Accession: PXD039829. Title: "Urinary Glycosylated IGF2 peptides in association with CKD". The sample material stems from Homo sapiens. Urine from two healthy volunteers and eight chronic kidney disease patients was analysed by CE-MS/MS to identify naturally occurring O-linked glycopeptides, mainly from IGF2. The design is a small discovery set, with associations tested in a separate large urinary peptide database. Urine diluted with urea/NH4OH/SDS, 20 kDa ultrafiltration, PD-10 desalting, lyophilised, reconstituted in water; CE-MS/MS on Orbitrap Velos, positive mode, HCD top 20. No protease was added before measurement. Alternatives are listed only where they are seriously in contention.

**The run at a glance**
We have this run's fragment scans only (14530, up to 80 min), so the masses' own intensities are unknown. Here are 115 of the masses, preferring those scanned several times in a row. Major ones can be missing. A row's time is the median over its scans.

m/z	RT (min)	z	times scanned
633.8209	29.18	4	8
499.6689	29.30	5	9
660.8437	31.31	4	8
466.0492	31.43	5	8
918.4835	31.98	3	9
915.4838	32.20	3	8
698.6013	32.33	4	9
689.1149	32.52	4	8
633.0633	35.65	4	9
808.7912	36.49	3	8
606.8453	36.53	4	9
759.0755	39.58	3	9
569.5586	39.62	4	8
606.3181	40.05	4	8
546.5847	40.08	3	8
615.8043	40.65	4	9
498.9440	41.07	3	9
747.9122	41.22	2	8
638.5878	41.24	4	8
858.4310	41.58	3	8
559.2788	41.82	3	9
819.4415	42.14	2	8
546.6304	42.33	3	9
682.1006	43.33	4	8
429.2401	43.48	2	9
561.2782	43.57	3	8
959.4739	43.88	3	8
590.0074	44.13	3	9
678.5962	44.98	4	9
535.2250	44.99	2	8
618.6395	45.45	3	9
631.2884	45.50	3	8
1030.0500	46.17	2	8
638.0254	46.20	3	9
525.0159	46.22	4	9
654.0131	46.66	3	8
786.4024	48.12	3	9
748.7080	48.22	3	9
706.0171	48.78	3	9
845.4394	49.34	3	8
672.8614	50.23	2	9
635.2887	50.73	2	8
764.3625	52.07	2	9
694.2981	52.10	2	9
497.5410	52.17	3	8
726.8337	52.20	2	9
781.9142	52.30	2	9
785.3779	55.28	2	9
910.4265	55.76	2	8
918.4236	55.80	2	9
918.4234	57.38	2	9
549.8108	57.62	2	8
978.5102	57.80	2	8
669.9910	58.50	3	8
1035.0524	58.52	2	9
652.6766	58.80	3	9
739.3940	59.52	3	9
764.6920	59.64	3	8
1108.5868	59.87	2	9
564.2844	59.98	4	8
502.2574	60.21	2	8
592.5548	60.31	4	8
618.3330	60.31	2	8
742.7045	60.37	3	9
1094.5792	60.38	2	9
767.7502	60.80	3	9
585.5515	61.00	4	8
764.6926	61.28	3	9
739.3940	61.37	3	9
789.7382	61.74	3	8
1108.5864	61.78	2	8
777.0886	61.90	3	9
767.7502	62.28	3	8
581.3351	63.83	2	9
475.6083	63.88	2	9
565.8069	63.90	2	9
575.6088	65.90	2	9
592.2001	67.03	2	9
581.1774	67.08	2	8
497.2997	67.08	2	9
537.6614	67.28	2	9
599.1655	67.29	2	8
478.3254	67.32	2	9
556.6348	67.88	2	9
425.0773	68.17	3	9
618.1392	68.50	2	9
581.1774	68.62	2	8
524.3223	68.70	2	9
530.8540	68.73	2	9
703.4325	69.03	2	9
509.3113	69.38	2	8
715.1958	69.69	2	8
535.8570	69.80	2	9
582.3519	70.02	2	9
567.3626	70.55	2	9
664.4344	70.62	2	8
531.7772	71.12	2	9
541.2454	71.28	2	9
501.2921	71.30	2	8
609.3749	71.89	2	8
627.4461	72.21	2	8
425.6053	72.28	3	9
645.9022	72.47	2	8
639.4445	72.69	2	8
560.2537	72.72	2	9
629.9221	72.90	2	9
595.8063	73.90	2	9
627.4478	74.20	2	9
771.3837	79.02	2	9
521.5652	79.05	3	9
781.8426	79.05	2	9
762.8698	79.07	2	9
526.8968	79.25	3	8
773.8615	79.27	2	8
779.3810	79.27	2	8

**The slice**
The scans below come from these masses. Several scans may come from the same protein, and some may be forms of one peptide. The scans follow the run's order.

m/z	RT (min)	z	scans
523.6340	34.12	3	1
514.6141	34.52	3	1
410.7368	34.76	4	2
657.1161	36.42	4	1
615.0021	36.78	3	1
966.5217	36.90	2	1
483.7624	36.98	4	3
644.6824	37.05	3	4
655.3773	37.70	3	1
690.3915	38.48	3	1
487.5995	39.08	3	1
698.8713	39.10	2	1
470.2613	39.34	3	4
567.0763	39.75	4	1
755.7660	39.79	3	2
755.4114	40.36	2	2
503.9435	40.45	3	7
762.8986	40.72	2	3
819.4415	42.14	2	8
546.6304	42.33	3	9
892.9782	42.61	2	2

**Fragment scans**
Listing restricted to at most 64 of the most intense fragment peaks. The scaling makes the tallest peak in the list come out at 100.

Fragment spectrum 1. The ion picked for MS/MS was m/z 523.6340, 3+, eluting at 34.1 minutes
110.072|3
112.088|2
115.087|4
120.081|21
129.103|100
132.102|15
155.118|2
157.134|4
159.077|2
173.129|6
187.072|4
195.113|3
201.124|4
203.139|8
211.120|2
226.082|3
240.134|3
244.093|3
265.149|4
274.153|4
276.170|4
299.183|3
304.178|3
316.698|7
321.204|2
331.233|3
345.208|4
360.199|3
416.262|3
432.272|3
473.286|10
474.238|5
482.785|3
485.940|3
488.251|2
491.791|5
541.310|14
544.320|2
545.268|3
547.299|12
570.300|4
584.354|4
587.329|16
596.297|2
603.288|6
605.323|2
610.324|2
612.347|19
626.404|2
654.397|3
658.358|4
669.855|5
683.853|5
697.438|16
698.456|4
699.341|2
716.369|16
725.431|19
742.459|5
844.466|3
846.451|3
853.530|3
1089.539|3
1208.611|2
Interpretation: AARLEALKENGGARL, probability 99%
Fragment matches:
112.09,immonium R-NH3
115.09,a2
132.10,y1
299.18,b3
416.26,y4
473.29,y5
482.79,b9-H2O++
491.79,b9++
541.31,b5
570.30,y6-NH3
584.35,a6
587.33,y6
612.35,b6
697.44,a7
699.34,y7-NH3
716.37,y7
725.43,b7
844.47,y8
853.53,b8
Probable co-eluting peptide: RFKDLGEENFKAL (3+), giving y2 203.14, b2 304.18, y3 331.23, b3 432.27, b4 547.30, b7 846.45, b9 1089.54

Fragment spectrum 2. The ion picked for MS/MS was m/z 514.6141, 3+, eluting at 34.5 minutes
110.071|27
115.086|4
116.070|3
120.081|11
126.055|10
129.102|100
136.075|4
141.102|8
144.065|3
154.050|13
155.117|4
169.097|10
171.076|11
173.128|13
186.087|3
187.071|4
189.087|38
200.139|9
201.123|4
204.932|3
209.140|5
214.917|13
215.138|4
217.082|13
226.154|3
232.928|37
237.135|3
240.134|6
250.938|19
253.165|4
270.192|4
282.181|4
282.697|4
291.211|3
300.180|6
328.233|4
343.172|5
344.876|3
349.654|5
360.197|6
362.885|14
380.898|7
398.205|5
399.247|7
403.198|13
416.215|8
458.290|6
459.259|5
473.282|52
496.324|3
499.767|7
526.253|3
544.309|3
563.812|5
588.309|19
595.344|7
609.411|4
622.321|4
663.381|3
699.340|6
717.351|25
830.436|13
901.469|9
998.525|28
Interpretation: SEKAKPALEDLRQG, probability 99%
Fragment matches:
186.09,y2-H2O
187.07,y2-NH3
189.09,a2
217.08,b2
282.18,int PAL
328.23,int KAK
343.17,y3-NH3
360.20,y3
398.21,b4-H2O
416.22,b4
473.28,y4
499.77,y9++
526.25,int PALED
544.31,b5
563.81,y10++
588.31,y5
663.38,y12++
699.34,y6-H2O
717.35,y6
830.44,y7
901.47,y8
998.53,y9

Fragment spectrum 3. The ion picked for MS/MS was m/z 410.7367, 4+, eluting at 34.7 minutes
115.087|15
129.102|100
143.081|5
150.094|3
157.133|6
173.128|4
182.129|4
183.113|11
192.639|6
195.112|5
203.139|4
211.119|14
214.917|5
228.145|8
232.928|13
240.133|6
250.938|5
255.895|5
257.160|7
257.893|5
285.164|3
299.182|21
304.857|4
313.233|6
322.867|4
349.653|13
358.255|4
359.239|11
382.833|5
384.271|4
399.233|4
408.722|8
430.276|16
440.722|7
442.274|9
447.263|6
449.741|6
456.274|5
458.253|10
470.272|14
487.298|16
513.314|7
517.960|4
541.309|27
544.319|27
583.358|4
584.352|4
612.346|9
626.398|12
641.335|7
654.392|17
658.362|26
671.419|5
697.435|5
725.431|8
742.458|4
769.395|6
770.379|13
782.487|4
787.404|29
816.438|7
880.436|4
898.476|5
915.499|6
Compared with scan 1, the neutral mass is about 71.04 Da heavier. The peaks in common include scan 1's b3, b5, b6 and b7. Shifted by that mass: scan 1's y1 to 203.14 (y2 here), y4 to 487.30 (y5 here), y5 to 544.32 (y6 here), y6 to 658.36 (y7 here), y7 to 787.40 (y8 here).
Interpretation: AARLEALKENGGARLA, probability 99%
Fragment matches:
115.09,a2
143.08,b2
150.09,b3++
203.14,y2
228.15,int AR
285.16,int GAR
299.18,b3
359.24,y3
399.23,int RLE
430.28,y4
449.74,y9-NH3++
458.25,y9++
470.27,y5-NH3
487.30,y5
513.31,a5
541.31,b5
544.32,y6
584.35,a6
612.35,b6
641.34,y7-NH3
658.36,y7
697.44,a7
725.43,b7
769.40,y8-H2O
770.38,y8-NH3
787.40,y8
898.48,y9-NH3
915.50,y9

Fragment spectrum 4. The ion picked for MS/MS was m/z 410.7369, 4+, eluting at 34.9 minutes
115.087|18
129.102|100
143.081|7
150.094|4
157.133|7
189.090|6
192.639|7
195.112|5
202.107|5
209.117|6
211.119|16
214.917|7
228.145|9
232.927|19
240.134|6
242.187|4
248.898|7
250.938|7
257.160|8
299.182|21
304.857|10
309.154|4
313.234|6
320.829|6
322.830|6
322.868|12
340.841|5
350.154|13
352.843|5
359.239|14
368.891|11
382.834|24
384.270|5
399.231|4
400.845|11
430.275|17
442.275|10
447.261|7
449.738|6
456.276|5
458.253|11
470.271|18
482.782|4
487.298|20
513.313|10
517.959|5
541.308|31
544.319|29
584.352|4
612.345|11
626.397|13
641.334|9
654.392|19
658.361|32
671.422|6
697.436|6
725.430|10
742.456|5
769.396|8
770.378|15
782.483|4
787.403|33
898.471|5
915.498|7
The same precursor as scan 3 and at about the same time. The peaks in common include that scan's y3, y4, y5, y6, y7, y8, y9 and y9++.
Interpretation: AARLEALKENGGARLA, probability 99%
Fragment matches:
115.09,a2
143.08,b2
150.09,b3++
228.15,int AR
242.19,int LK
299.18,b3
359.24,y3
399.23,int RLE
430.28,y4
449.74,y9-NH3++
458.25,y9++
470.27,y5-NH3
482.78,b9-H2O++
487.30,y5
513.31,a5
541.31,b5
544.32,y6
584.35,a6
612.35,b6
641.33,y7-NH3
658.36,y7
697.44,a7
725.43,b7
769.40,y8-H2O
770.38,y8-NH3
787.40,y8
898.47,y9-NH3
915.50,y9

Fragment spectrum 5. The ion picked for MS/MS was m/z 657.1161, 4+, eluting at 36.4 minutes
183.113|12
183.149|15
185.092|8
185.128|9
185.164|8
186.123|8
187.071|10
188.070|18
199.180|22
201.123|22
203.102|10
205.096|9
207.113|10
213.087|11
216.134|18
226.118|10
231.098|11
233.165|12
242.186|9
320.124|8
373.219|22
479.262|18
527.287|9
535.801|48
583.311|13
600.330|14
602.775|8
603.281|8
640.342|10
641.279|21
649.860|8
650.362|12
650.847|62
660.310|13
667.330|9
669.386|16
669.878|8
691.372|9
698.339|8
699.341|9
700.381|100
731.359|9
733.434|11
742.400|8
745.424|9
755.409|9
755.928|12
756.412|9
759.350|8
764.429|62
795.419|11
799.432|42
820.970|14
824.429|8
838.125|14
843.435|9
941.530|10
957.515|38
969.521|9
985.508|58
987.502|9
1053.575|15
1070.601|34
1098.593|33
Interpretation: IIERETGWLKVTEPLDRERIAT, probability 90%
Fragment matches:
183.11,int VT-H2O
185.13,int IA
199.18,a2
201.12,int VT
203.10,int ET-CO
213.09,int ET-H2O
231.10,int ET
242.19,int LK
373.22,y6++
527.29,y9-NH3++
535.80,y9++
600.33,y10++
650.85,y11++
691.37,y12-H2O++
700.38,y12++
745.42,y6
764.43,y13++
799.43,b7
820.97,y14++
838.13,y21+++
843.44,y7-NH3
957.52,a8
985.51,b8
1053.58,y9-NH3
1070.60,y9
1098.59,b9

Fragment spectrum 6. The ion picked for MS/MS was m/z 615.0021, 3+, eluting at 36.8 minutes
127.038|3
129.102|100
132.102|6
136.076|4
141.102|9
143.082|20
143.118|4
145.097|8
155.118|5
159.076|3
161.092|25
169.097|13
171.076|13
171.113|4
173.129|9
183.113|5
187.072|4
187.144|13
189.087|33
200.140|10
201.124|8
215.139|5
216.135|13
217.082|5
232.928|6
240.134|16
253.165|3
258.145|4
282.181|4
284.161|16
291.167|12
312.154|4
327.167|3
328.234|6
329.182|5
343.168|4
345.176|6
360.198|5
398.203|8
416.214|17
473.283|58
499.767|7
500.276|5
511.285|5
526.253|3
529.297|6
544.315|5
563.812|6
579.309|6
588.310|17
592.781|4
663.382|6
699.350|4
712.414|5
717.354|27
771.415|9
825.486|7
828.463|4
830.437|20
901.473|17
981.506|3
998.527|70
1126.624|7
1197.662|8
Relative to scan 2, this peptide measures about 301.16 Da heavier. The peaks in common include that scan's y5, y6, y7, y8, y9, y9++, y10++ and y12++.
Interpretation: STLSEKAKPALEDLRQG, probability 99%
Fragment matches:
141.10,int PA-CO
161.09,a2
169.10,int PA
171.08,b2-H2O
173.13,int LS-CO
183.11,int LS-H2O
187.07,y2-NH3
187.14,int TL-CO
189.09,b2
200.14,int KA
201.12,int LS
215.14,int TL
217.08,int SE
240.13,int EK-H2O
258.15,int EK
282.18,int PAL
284.16,b3-H2O
327.17,int SEK-H2O
328.23,int KAK
329.18,int EKA
345.18,int SEK
360.20,y3
416.21,int SEKA
473.28,y4
499.77,y9++
526.25,int PALED
563.81,y10++
588.31,y5
663.38,y12++
717.35,y6
771.42,y14++
830.44,y7
901.47,y8
981.51,y9-NH3
998.53,y9
1126.62,y10
1197.66,y11

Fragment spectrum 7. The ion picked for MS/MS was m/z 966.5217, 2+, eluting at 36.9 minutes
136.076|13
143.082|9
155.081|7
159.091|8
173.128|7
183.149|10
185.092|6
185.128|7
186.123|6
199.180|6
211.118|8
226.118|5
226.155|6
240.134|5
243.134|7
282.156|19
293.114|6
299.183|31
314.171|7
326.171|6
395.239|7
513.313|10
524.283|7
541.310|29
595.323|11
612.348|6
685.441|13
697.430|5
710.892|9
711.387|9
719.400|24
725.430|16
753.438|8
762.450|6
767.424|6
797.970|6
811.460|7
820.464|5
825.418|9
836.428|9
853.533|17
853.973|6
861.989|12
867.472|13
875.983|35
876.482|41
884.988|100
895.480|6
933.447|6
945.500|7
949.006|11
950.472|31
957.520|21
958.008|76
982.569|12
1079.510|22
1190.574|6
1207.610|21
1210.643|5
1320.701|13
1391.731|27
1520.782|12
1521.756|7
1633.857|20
Against scan 4, this peptide measures about 292.11 Da heavier. The peaks in common include that scan's b2, b3, b5, b6 and b7. Moved by the same mass: scan 4's y6 to 836.43 (y8 here), y7 to 950.47 (y9 here), y8 to 1079.51 (y10 here), y9 to 1207.61 (y11 here).
Interpretation: AARLEALKENGGARLAEY, probability 99%
Fragment matches:
136.08,immonium Y
143.08,b2
185.13,int AL
243.13,int LE
282.16,b3-NH3
293.11,y2-H2O
299.18,b3
314.17,int LEA
395.24,b4-NH3
513.31,a5
524.28,b5-NH3
541.31,b5
595.32,b6-NH3
612.35,b6
710.89,b14-NH3++
711.39,b14-NH3++ isotope
719.40,b14++
725.43,b7
767.42,b15-NH3++
811.46,b16++
836.43,y8
853.53,b8
867.47,b17-NH3++
875.98,b17++
876.48,b17++ isotope
895.48,y16++
933.45,y9-NH3
950.47,y9
957.52,precursor-H2O++
958.01,precursor-NH3++
982.57,b9
1079.51,y10
1190.57,y11-NH3
1207.61,y11
1320.70,y12
1391.73,y13
1520.78,y14
1633.86,y15

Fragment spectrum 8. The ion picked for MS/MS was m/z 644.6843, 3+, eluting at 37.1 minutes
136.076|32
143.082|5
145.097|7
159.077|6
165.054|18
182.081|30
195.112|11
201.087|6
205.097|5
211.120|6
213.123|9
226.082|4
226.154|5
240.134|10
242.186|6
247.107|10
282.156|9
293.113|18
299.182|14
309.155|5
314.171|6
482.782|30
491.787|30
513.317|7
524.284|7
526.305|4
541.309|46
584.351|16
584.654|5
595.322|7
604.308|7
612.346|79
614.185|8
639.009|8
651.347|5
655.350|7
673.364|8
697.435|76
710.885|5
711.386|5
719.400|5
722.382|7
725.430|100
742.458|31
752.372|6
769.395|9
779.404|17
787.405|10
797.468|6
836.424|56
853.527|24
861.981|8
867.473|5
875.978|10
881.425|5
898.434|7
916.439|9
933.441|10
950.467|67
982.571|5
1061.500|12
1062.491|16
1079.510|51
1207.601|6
Same neutral mass as scan 7, at another charge and at about the same time. Shared peaks include scan 7's b8, b9, b14++, b17++, y8, y9, y10 and y11.
Interpretation: AARLEALKENGGARLAEY, probability 99%
Fragment matches:
136.08,immonium Y
143.08,b2
182.08,y1
201.09,int EA
242.19,int LK
282.16,b3-NH3
293.11,y2-H2O
299.18,b3
314.17,int LEA
482.78,b9-H2O++
491.79,b9++
513.32,a5
524.28,b5-NH3
541.31,b5
584.35,a6
595.32,b6-NH3
604.31,y11++
612.35,b6
639.01,precursor-NH3+++
651.35,y5
697.44,a7
710.89,b14-NH3++
711.39,b14-NH3++ isotope
719.40,b14++
722.38,y6
725.43,b7
752.37,y14-NH3++
779.40,y7
836.42,y8
853.53,b8
867.47,b17-NH3++
875.98,b17++
933.44,y9-NH3
950.47,y9
982.57,b9
1061.50,y10-H2O
1062.49,y10-NH3
1079.51,y10
1207.60,y11

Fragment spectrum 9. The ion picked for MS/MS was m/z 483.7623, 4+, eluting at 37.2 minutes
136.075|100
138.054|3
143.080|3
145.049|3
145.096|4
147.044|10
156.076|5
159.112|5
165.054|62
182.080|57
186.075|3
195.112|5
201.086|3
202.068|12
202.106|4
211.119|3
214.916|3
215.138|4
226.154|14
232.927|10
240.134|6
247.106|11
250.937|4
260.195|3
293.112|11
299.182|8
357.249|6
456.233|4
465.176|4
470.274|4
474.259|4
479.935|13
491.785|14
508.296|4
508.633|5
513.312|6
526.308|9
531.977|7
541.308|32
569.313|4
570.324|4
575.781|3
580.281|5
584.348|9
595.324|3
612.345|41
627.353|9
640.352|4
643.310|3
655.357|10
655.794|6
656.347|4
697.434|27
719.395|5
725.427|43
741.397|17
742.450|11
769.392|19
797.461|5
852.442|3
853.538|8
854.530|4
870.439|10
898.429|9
The same neutral mass as scan 7, in a different charge state and at about the same time. The peaks in common include scan 7's b2, b3, b5, b6, b7 and b14++.
Interpretation: AARLEALKENGGARLAEY, probability 99%
Fragment matches:
136.08,immonium Y
143.08,b2
182.08,y1
201.09,int EA
293.11,y2-H2O
299.18,b3
470.27,int ARLE
479.94,b14+++
491.79,b9++
513.31,a5
541.31,b5
584.35,a6
595.32,b6-NH3
612.35,b6
697.43,a7
719.40,b14++
725.43,b7

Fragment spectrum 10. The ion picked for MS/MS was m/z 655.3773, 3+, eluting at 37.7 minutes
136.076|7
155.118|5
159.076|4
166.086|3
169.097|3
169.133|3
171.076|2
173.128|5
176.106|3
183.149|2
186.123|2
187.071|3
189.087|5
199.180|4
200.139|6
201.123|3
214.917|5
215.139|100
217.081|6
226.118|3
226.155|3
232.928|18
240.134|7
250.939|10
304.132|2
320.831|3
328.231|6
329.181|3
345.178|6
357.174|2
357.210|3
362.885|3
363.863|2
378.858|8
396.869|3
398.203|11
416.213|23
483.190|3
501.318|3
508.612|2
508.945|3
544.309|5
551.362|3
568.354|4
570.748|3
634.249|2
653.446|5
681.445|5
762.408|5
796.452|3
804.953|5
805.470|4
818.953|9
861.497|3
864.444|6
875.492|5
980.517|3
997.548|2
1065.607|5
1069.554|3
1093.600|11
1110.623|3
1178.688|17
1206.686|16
Compared with scan 2, this peptide measures about 422.29 Da heavier. Shared peaks include scan 2's b2, b4 and b5.
Interpretation: SEKAKPALEDLRQGLLPV, probability 90%
Fragment matches:
169.10,int PA
189.09,a2
200.14,int KA
215.14,y2
217.08,b2
226.16,int KP
328.23,int KAK
329.18,int EKA
345.18,b3
398.20,b4-H2O
416.21,b4
544.31,b5
762.41,b14++
818.95,b15++
875.49,b16++
1069.55,b10

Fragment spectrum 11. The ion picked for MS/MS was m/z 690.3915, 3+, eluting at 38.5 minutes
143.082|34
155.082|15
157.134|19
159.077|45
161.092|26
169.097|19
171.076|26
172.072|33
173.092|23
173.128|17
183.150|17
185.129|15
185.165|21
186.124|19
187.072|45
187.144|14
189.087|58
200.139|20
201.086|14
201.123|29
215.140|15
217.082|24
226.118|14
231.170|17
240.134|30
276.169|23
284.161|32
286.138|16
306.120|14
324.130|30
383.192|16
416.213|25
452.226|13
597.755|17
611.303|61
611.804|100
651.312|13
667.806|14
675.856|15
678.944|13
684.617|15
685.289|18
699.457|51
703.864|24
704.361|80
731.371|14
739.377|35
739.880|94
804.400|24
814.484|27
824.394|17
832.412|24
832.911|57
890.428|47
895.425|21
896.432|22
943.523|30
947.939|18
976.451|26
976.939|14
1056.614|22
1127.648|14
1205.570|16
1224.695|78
Against scan 6, the neutral mass is about 226.17 Da heavier. The peaks in common include that scan's b2. Moved by the same mass: scan 6's y4 to 699.46 (y6 here), y5 to 814.48 (y7 here), y6 to 943.52 (y8 here), y7 to 1056.61 (y9 here), y8 to 1127.65 (y10 here).
Interpretation: STLSEKAKPALEDLRQGLL, probability 90%
Fragment matches:
161.09,a2
171.08,b2-H2O
189.09,b2
284.16,b3-H2O
416.21,int SEKA
699.46,y6
814.48,y7
943.52,y8
1056.61,y9
1127.65,y10
1224.70,y11

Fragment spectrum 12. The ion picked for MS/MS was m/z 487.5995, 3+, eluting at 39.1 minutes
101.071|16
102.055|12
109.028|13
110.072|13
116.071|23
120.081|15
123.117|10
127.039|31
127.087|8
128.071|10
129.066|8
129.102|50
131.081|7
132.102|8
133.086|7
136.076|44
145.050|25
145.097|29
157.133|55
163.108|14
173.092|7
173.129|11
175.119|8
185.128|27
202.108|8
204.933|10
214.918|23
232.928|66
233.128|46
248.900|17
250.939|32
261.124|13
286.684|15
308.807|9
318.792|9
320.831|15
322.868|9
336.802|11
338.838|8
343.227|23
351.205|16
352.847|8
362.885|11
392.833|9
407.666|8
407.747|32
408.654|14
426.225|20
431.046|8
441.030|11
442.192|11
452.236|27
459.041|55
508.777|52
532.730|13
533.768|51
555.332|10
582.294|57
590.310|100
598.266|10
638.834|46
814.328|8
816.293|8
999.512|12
Interpretation: LAPYSDELRQRL, probability 99%
Fragment matches:
101.07,immonium Q
102.06,immonium E
132.10,y1
136.08,immonium Y
157.13,a2
185.13,b2
286.68,y4++
343.23,y5++
407.75,y6++
426.23,y10+++
508.78,y8++
555.33,y4-NH3
590.31,y9++
638.83,y10++
999.51,y8-NH3

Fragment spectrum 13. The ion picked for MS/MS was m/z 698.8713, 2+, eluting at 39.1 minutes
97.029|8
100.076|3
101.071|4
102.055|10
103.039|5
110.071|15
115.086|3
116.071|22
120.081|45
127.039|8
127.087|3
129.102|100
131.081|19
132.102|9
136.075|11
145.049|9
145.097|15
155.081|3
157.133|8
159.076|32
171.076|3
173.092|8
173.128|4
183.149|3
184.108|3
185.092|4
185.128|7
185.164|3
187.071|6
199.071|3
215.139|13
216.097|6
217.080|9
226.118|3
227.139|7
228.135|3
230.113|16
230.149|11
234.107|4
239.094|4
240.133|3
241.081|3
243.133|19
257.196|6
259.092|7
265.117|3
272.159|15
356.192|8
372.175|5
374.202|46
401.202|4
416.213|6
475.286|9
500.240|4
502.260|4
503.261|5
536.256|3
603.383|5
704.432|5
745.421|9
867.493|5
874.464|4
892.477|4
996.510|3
Interpretation: SALEEYTKKLNT, probability 99%
Fragment matches:
102.06,y1-H2O
131.08,a2
136.08,immonium Y
159.08,b2
216.10,y2-H2O
217.08,y2-NH3
234.11,y2
272.16,b3
372.18,int LEE
401.20,b4
475.29,y4
603.38,y5
704.43,y6
867.49,y7

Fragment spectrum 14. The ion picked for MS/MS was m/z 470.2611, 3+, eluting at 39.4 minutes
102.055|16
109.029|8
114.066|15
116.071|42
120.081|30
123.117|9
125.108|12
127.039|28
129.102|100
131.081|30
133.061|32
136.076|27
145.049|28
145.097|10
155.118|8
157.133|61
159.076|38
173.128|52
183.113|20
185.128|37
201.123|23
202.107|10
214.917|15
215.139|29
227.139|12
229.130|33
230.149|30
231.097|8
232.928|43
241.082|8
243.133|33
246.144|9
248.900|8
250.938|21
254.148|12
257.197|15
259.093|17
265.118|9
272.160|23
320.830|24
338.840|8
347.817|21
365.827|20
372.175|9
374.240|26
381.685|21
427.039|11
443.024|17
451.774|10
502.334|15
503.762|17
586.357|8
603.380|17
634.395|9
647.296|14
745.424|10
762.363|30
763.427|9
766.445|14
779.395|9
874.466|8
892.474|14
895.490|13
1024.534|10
Interpretation: LSALEEYTKKLN, probability 99%
Fragment matches:
102.06,immonium E
133.06,y1
136.08,immonium Y
173.13,a2
183.11,b2-H2O
201.12,b2
246.14,y2
254.15,b3-H2O
272.16,b3
372.18,int LEE
374.24,y3
502.33,y4
503.76,y8-H2O++
586.36,y5-NH3
603.38,y5
766.45,y6
895.49,y7
1024.53,y8

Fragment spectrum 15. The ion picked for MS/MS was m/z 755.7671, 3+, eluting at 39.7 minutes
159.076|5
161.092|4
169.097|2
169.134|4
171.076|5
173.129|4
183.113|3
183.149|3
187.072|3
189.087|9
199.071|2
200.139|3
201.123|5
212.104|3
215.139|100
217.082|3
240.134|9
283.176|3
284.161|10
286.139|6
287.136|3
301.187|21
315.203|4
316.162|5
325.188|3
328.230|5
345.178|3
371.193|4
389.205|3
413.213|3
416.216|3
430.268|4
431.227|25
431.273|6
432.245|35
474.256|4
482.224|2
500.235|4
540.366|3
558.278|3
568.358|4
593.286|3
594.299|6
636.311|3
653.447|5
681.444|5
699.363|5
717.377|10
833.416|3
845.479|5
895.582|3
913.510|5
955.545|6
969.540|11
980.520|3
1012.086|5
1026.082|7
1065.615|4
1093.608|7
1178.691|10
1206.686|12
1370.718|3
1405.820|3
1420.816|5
Compared with scan 11, this peptide measures about 196.13 Da heavier. Shared peaks include that scan's b2. Moved by the same mass: scan 11's y6 to 895.58 (y8 here), y11 to 1420.82 (y13 here).
Interpretation: STLSEKAKPALEDLRQGLLPV, probability 90%
Fragment matches:
161.09,a2
169.10,int PA
171.08,b2-H2O
173.13,int LS-CO
183.11,int LS-H2O
189.09,b2
199.07,int SE-H2O
200.14,int KA
201.12,int LS
215.14,y2
217.08,int SE
284.16,b3-H2O
345.18,int SEK
371.19,b4-H2O
389.21,b4
416.22,int SEKA
500.24,b5-H2O
699.36,b7-H2O
717.38,b7
845.48,b8
895.58,y8
969.54,b18++
1026.08,b19++
1065.62,b20-H2O++
1370.72,b13
1420.82,y13

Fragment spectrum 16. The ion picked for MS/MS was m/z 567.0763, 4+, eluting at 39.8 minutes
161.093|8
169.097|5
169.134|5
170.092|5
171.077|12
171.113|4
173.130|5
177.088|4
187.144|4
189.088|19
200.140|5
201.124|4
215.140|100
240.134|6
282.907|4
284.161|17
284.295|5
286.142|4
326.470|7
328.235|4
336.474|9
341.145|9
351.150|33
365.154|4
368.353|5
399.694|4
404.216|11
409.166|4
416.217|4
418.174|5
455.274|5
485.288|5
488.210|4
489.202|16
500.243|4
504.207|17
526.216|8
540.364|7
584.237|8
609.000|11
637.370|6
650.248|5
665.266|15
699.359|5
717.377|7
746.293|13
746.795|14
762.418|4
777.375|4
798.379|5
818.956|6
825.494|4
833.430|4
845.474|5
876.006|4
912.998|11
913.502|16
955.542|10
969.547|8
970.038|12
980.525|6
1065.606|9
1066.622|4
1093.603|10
Same neutral mass as scan 15, in a different charge state and at about the same time. Recurring here: scan 15's b2, b7, b8, b18++ and y2.
Interpretation: STLSEKAKPALEDLRQGLLPV, probability 90%
Fragment matches:
161.09,a2
171.08,b2-H2O
189.09,b2
215.14,y2
284.16,b3-H2O
328.24,int KAK
416.22,int SEKA
455.27,int LRQG
609.00,b17+++
717.38,b7
845.47,b8
913.00,b17++
913.50,b17++ isotope
969.55,b18++
1065.61,b20-H2O++

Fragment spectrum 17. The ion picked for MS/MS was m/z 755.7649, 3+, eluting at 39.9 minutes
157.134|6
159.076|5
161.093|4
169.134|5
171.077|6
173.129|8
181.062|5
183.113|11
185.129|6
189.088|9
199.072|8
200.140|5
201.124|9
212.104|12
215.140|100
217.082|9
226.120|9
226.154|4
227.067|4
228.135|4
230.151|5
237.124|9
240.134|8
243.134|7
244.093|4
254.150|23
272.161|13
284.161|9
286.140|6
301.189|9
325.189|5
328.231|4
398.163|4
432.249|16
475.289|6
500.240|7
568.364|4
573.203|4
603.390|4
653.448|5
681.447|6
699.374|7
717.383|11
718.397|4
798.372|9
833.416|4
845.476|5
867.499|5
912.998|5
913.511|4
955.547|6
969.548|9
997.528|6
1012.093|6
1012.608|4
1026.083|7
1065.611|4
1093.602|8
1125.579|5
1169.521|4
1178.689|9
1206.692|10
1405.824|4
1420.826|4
Same neutral mass as scan 16, in a different charge state and at about the same time. Recurring here: that scan's b2, b7, b8, b17++, b18++ and y2.
Interpretation: STLSEKAKPALEDLRQGLLPV, probability 90%
Fragment matches:
161.09,a2
171.08,b2-H2O
189.09,b2
215.14,y2
284.16,b3-H2O
500.24,b5-H2O
699.37,b7-H2O
717.38,b7
845.48,b8
913.00,b17++
969.55,b18++
1026.08,b19++
1065.61,b20-H2O++
1420.83,y13
Probable co-eluting peptide: LSALEEYTKKLNT (2+), giving b2 201.12, b3 272.16, y4 475.29, y7 867.50, y9 1125.58

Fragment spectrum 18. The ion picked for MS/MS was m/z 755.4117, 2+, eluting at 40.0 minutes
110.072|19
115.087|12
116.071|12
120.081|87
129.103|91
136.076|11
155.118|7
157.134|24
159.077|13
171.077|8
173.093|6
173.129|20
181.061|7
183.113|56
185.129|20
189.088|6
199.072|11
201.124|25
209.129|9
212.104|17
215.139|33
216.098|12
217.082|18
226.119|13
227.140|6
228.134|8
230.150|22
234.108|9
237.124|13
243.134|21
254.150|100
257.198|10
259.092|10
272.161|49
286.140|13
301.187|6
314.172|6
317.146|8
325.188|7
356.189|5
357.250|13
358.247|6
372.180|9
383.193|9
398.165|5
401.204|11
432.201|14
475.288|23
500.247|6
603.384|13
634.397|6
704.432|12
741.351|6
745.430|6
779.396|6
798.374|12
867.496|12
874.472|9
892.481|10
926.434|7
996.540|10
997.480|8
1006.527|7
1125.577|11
Against scan 14, this peptide measures about 101.05 Da heavier. Shared peaks include scan 14's b2 and b3. Shifted by that mass: that scan's y1 to 234.11 (y2 here), y3 to 475.29 (y4 here), y4 to 603.38 (y5 here), y5 to 704.43 (y6 here), y6 to 867.50 (y7 here).
Interpretation: LSALEEYTKKLNT, probability 99%
Fragment matches:
136.08,immonium Y
173.13,a2
183.11,b2-H2O
201.12,b2
216.10,y2-H2O
217.08,y2-NH3
234.11,y2
254.15,b3-H2O
272.16,b3
314.17,int ALE
358.25,int TKK
372.18,int LEE
401.20,int SALE
475.29,y4
603.38,y5
704.43,y6
867.50,y7
996.54,y8
1125.58,y9

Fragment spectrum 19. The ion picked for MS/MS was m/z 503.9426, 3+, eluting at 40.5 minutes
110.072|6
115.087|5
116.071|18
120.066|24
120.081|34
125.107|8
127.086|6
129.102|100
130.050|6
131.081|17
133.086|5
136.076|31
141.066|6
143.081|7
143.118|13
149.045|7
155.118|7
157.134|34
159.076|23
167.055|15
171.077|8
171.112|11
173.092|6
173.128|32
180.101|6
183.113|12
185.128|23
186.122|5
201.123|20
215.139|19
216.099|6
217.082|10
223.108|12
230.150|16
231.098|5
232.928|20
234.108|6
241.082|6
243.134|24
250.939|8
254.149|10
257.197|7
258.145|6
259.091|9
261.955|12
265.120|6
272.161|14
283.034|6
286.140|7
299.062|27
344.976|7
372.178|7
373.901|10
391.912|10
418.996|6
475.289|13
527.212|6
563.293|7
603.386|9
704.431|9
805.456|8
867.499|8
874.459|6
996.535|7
The same neutral mass as scan 18, at another charge and at about the same time. Shared peaks include scan 18's b2, b3, y2, y4, y5, y6, y7 and y8.
Interpretation: LSALEEYTKKLNT, probability 99%
Fragment matches:
120.07,y1
136.08,immonium Y
173.13,a2
183.11,b2-H2O
201.12,b2
216.10,y2-H2O
217.08,y2-NH3
234.11,y2
254.15,b3-H2O
272.16,b3
372.18,int LEE
475.29,y4
563.29,y9++
603.39,y5
704.43,y6
867.50,y7
996.54,y8

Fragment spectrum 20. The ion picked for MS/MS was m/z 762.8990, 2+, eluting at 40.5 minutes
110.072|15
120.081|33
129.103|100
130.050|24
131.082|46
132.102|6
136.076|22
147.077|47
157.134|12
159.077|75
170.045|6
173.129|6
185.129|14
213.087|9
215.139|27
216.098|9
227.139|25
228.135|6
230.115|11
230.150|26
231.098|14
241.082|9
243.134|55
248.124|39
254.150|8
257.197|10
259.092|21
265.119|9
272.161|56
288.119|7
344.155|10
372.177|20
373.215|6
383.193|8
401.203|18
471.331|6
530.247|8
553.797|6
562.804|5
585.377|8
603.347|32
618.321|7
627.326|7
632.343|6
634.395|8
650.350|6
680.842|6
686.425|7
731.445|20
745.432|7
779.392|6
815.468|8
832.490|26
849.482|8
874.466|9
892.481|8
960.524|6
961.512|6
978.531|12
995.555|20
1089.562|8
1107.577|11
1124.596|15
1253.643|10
Compared with scan 13, this peptide measures about 128.06 Da heavier. Shared peaks include scan 13's b2, b3 and b4. Moved by the same mass: scan 13's y4 to 603.35 (y5 here), y5 to 731.45 (y6 here), y6 to 832.49 (y7 here), y7 to 995.56 (y8 here).
Interpretation: SALEEYTKKLNTQ, probability 99%
Fragment matches:
130.05,y1-NH3
131.08,a2
136.08,immonium Y
147.08,y1
157.13,int AL-CO
159.08,b2
185.13,int AL
215.14,int LE-CO
216.10,int NT
228.14,int LN
230.12,y2-H2O
230.15,int TK
231.10,y2-NH3
241.08,int EE-H2O
243.13,int LE
248.12,y2
254.15,b3-H2O
257.20,int KK
259.09,int EE
265.12,int YT
272.16,b3
344.16,y3-H2O
372.18,int LEE
383.19,b4-H2O
401.20,b4
471.33,int TKKL
530.25,b5
553.80,y9-H2O++
562.80,y9++
603.35,y5
618.32,y10-H2O++
627.33,y10++
731.45,y6
815.47,y7-NH3
832.49,y7
978.53,y8-NH3
995.56,y8
1107.58,y9-NH3
1124.60,y9
1253.64,y10

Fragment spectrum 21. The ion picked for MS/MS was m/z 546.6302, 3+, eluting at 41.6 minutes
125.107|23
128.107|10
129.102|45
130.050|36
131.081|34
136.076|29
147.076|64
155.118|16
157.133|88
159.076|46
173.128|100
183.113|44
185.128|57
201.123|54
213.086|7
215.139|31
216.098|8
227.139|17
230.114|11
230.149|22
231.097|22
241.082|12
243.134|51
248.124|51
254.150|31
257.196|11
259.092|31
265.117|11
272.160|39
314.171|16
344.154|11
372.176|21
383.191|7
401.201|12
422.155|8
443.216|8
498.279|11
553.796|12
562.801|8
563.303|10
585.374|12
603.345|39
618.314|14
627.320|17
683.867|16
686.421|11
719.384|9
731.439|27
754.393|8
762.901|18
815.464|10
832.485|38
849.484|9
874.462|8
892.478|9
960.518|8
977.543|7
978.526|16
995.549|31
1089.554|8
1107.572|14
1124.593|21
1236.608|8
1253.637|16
Compared with scan 20, the neutral mass is about 113.09 Da heavier. Shared peaks include that scan's y5, y6, y7, y8, y9, y9++, y10 and y10++. Shifted by that mass: that scan's b2 to 272.16 (b3 here).
Interpretation: LSALEEYTKKLNTQ, probability 99%
Fragment matches:
130.05,y1-NH3
131.08,int SA-CO
136.08,immonium Y
147.08,y1
157.13,int AL-CO
159.08,int SA
173.13,a2
183.11,b2-H2O
185.13,int AL
201.12,b2
215.14,int LE-CO
216.10,int NT
230.11,y2-H2O
230.15,int TK
231.10,y2-NH3
241.08,int EE-H2O
243.13,int LE
248.12,y2
254.15,b3-H2O
257.20,int KK
259.09,int EE
265.12,int YT
272.16,b3
314.17,int ALE
344.15,y3-H2O
372.18,int LEE
401.20,int SALE
422.16,int EEY
443.22,int ALEE
498.28,y8++
553.80,y9-H2O++
562.80,y9++
563.30,y9++ isotope
603.35,y5
618.31,y10-H2O++
627.32,y10++
683.87,y11++
719.38,y12++
731.44,y6
762.90,y13++
815.46,y7-NH3
832.49,y7
977.54,y8-H2O
978.53,y8-NH3
995.55,y8
1107.57,y9-NH3
1124.59,y9
1236.61,y10-NH3
1253.64,y10

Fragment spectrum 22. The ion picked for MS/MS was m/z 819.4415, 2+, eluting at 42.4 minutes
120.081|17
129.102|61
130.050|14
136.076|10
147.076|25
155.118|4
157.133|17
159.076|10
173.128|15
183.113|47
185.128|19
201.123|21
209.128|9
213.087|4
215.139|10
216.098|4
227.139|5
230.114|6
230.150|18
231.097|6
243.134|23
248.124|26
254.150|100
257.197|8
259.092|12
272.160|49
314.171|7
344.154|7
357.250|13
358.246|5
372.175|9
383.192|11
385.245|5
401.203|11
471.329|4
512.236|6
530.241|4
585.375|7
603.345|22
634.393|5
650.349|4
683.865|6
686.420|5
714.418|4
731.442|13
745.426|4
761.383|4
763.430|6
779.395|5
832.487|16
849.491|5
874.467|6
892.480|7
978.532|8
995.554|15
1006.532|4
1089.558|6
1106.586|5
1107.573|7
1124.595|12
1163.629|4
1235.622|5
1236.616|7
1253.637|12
The same neutral mass as scan 21, at another charge. Shared peaks include scan 21's y2, y5, y6, y7, y8, y9, y10 and y11++.
Interpretation: LSALEEYTKKLNTQ, probability 99%
Fragment matches:
130.05,y1-NH3
136.08,immonium Y
147.08,y1
157.13,int AL-CO
159.08,int SA
173.13,a2
183.11,b2-H2O
185.13,int AL
201.12,b2
215.14,int LE-CO
216.10,int NT
230.11,y2-H2O
230.15,int TK
231.10,y2-NH3
243.13,int LE
248.12,y2
254.15,b3-H2O
257.20,int KK
259.09,int EE
272.16,b3
314.17,int ALE
344.15,y3-H2O
357.25,a4
358.25,int TKK
372.18,int LEE
385.25,b4
401.20,int SALE
471.33,int TKKL
603.35,y5
683.87,y11++
714.42,y6-NH3
731.44,y6
832.49,y7
978.53,y8-NH3
995.55,y8
1106.59,y9-H2O
1107.57,y9-NH3
1124.60,y9
1163.63,b10
1235.62,y10-H2O
1236.62,y10-NH3
1253.64,y10

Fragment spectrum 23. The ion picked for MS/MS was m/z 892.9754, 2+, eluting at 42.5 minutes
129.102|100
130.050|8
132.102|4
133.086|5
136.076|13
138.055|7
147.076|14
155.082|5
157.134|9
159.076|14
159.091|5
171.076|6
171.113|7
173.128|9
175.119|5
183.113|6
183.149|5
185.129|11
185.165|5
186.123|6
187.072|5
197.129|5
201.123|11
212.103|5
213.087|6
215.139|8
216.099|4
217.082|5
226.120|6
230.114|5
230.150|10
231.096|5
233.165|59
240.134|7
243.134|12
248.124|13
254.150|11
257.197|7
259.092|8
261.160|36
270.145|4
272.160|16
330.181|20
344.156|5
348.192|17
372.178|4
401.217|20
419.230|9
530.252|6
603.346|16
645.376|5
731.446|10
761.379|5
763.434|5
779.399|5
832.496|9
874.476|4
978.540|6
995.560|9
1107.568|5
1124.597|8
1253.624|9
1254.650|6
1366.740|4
Compared with scan 21, this peptide measures about 147.07 Da heavier. Recurring here: scan 21's y1, y2, y5, y6, y7, y8 and y9. Shifted by that mass: scan 21's b2 to 348.19 (b3 here), b3 to 419.23 (b4 here).
Interpretation: FLSALEEYTKKLNTQ, probability 99%
Fragment matches:
130.05,y1-NH3
136.08,immonium Y
147.08,y1
157.13,int AL-CO
159.08,int SA
173.13,int LS-CO
183.11,int LS-H2O
185.13,int AL
201.12,int LS
215.14,int LE-CO
216.10,int NT
230.11,y2-H2O
230.15,int TK
231.10,y2-NH3
233.17,a2
243.13,int LE
248.12,y2
254.15,int LSA-H2O
257.20,int KK
259.09,int EE
261.16,b2
272.16,int LSA
330.18,b3-H2O
344.16,y3-H2O
348.19,b3
372.18,int LEE
401.22,b4-H2O
419.23,b4
603.35,y5
731.45,y6
832.50,y7
995.56,y8
1107.57,y9-NH3
1124.60,y9

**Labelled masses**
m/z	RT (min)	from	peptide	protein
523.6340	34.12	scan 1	AARLEALKENGGARL	APOA1
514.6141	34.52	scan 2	SEKAKPALEDLRQG	APOA1
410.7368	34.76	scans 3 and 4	AARLEALKENGGARLA	APOA1
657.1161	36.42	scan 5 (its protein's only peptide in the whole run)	IIERETGWLKVTEPLDRERIAT	CDH1 (rests on one peptide)
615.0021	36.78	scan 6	STLSEKAKPALEDLRQG	APOA1
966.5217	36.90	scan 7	AARLEALKENGGARLAEY	APOA1
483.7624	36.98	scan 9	AARLEALKENGGARLAEY	APOA1
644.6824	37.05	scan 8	AARLEALKENGGARLAEY	APOA1
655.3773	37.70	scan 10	SEKAKPALEDLRQGLLPV	APOA1
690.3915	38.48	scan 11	STLSEKAKPALEDLRQGLL	APOA1
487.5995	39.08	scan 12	LAPYSDELRQRL	APOA1
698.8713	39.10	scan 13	SALEEYTKKLNT	APOA1
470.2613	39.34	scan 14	LSALEEYTKKLN	APOA1
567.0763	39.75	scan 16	STLSEKAKPALEDLRQGLLPV	APOA1
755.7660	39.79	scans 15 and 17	STLSEKAKPALEDLRQGLLPV	APOA1
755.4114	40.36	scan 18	LSALEEYTKKLNT	APOA1
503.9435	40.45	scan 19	LSALEEYTKKLNT	APOA1
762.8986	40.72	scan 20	SALEEYTKKLNTQ	APOA1
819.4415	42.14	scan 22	LSALEEYTKKLNTQ	APOA1
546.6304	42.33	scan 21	LSALEEYTKKLNTQ	APOA1
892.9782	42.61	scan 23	FLSALEEYTKKLNTQ	APOA1

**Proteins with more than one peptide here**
- Scans 1, 2, 3, 4, 6, 7, 8, 9, 10, 11, 12, 13, 14, 15, 16, 17, 18, 19, 20, 21, 22 and 23: 15 peptides of Apolipoprotein A-I (APOA1, P02647). These scans cover residues 187-216, 225-245 and 253-267 of its 267 residues.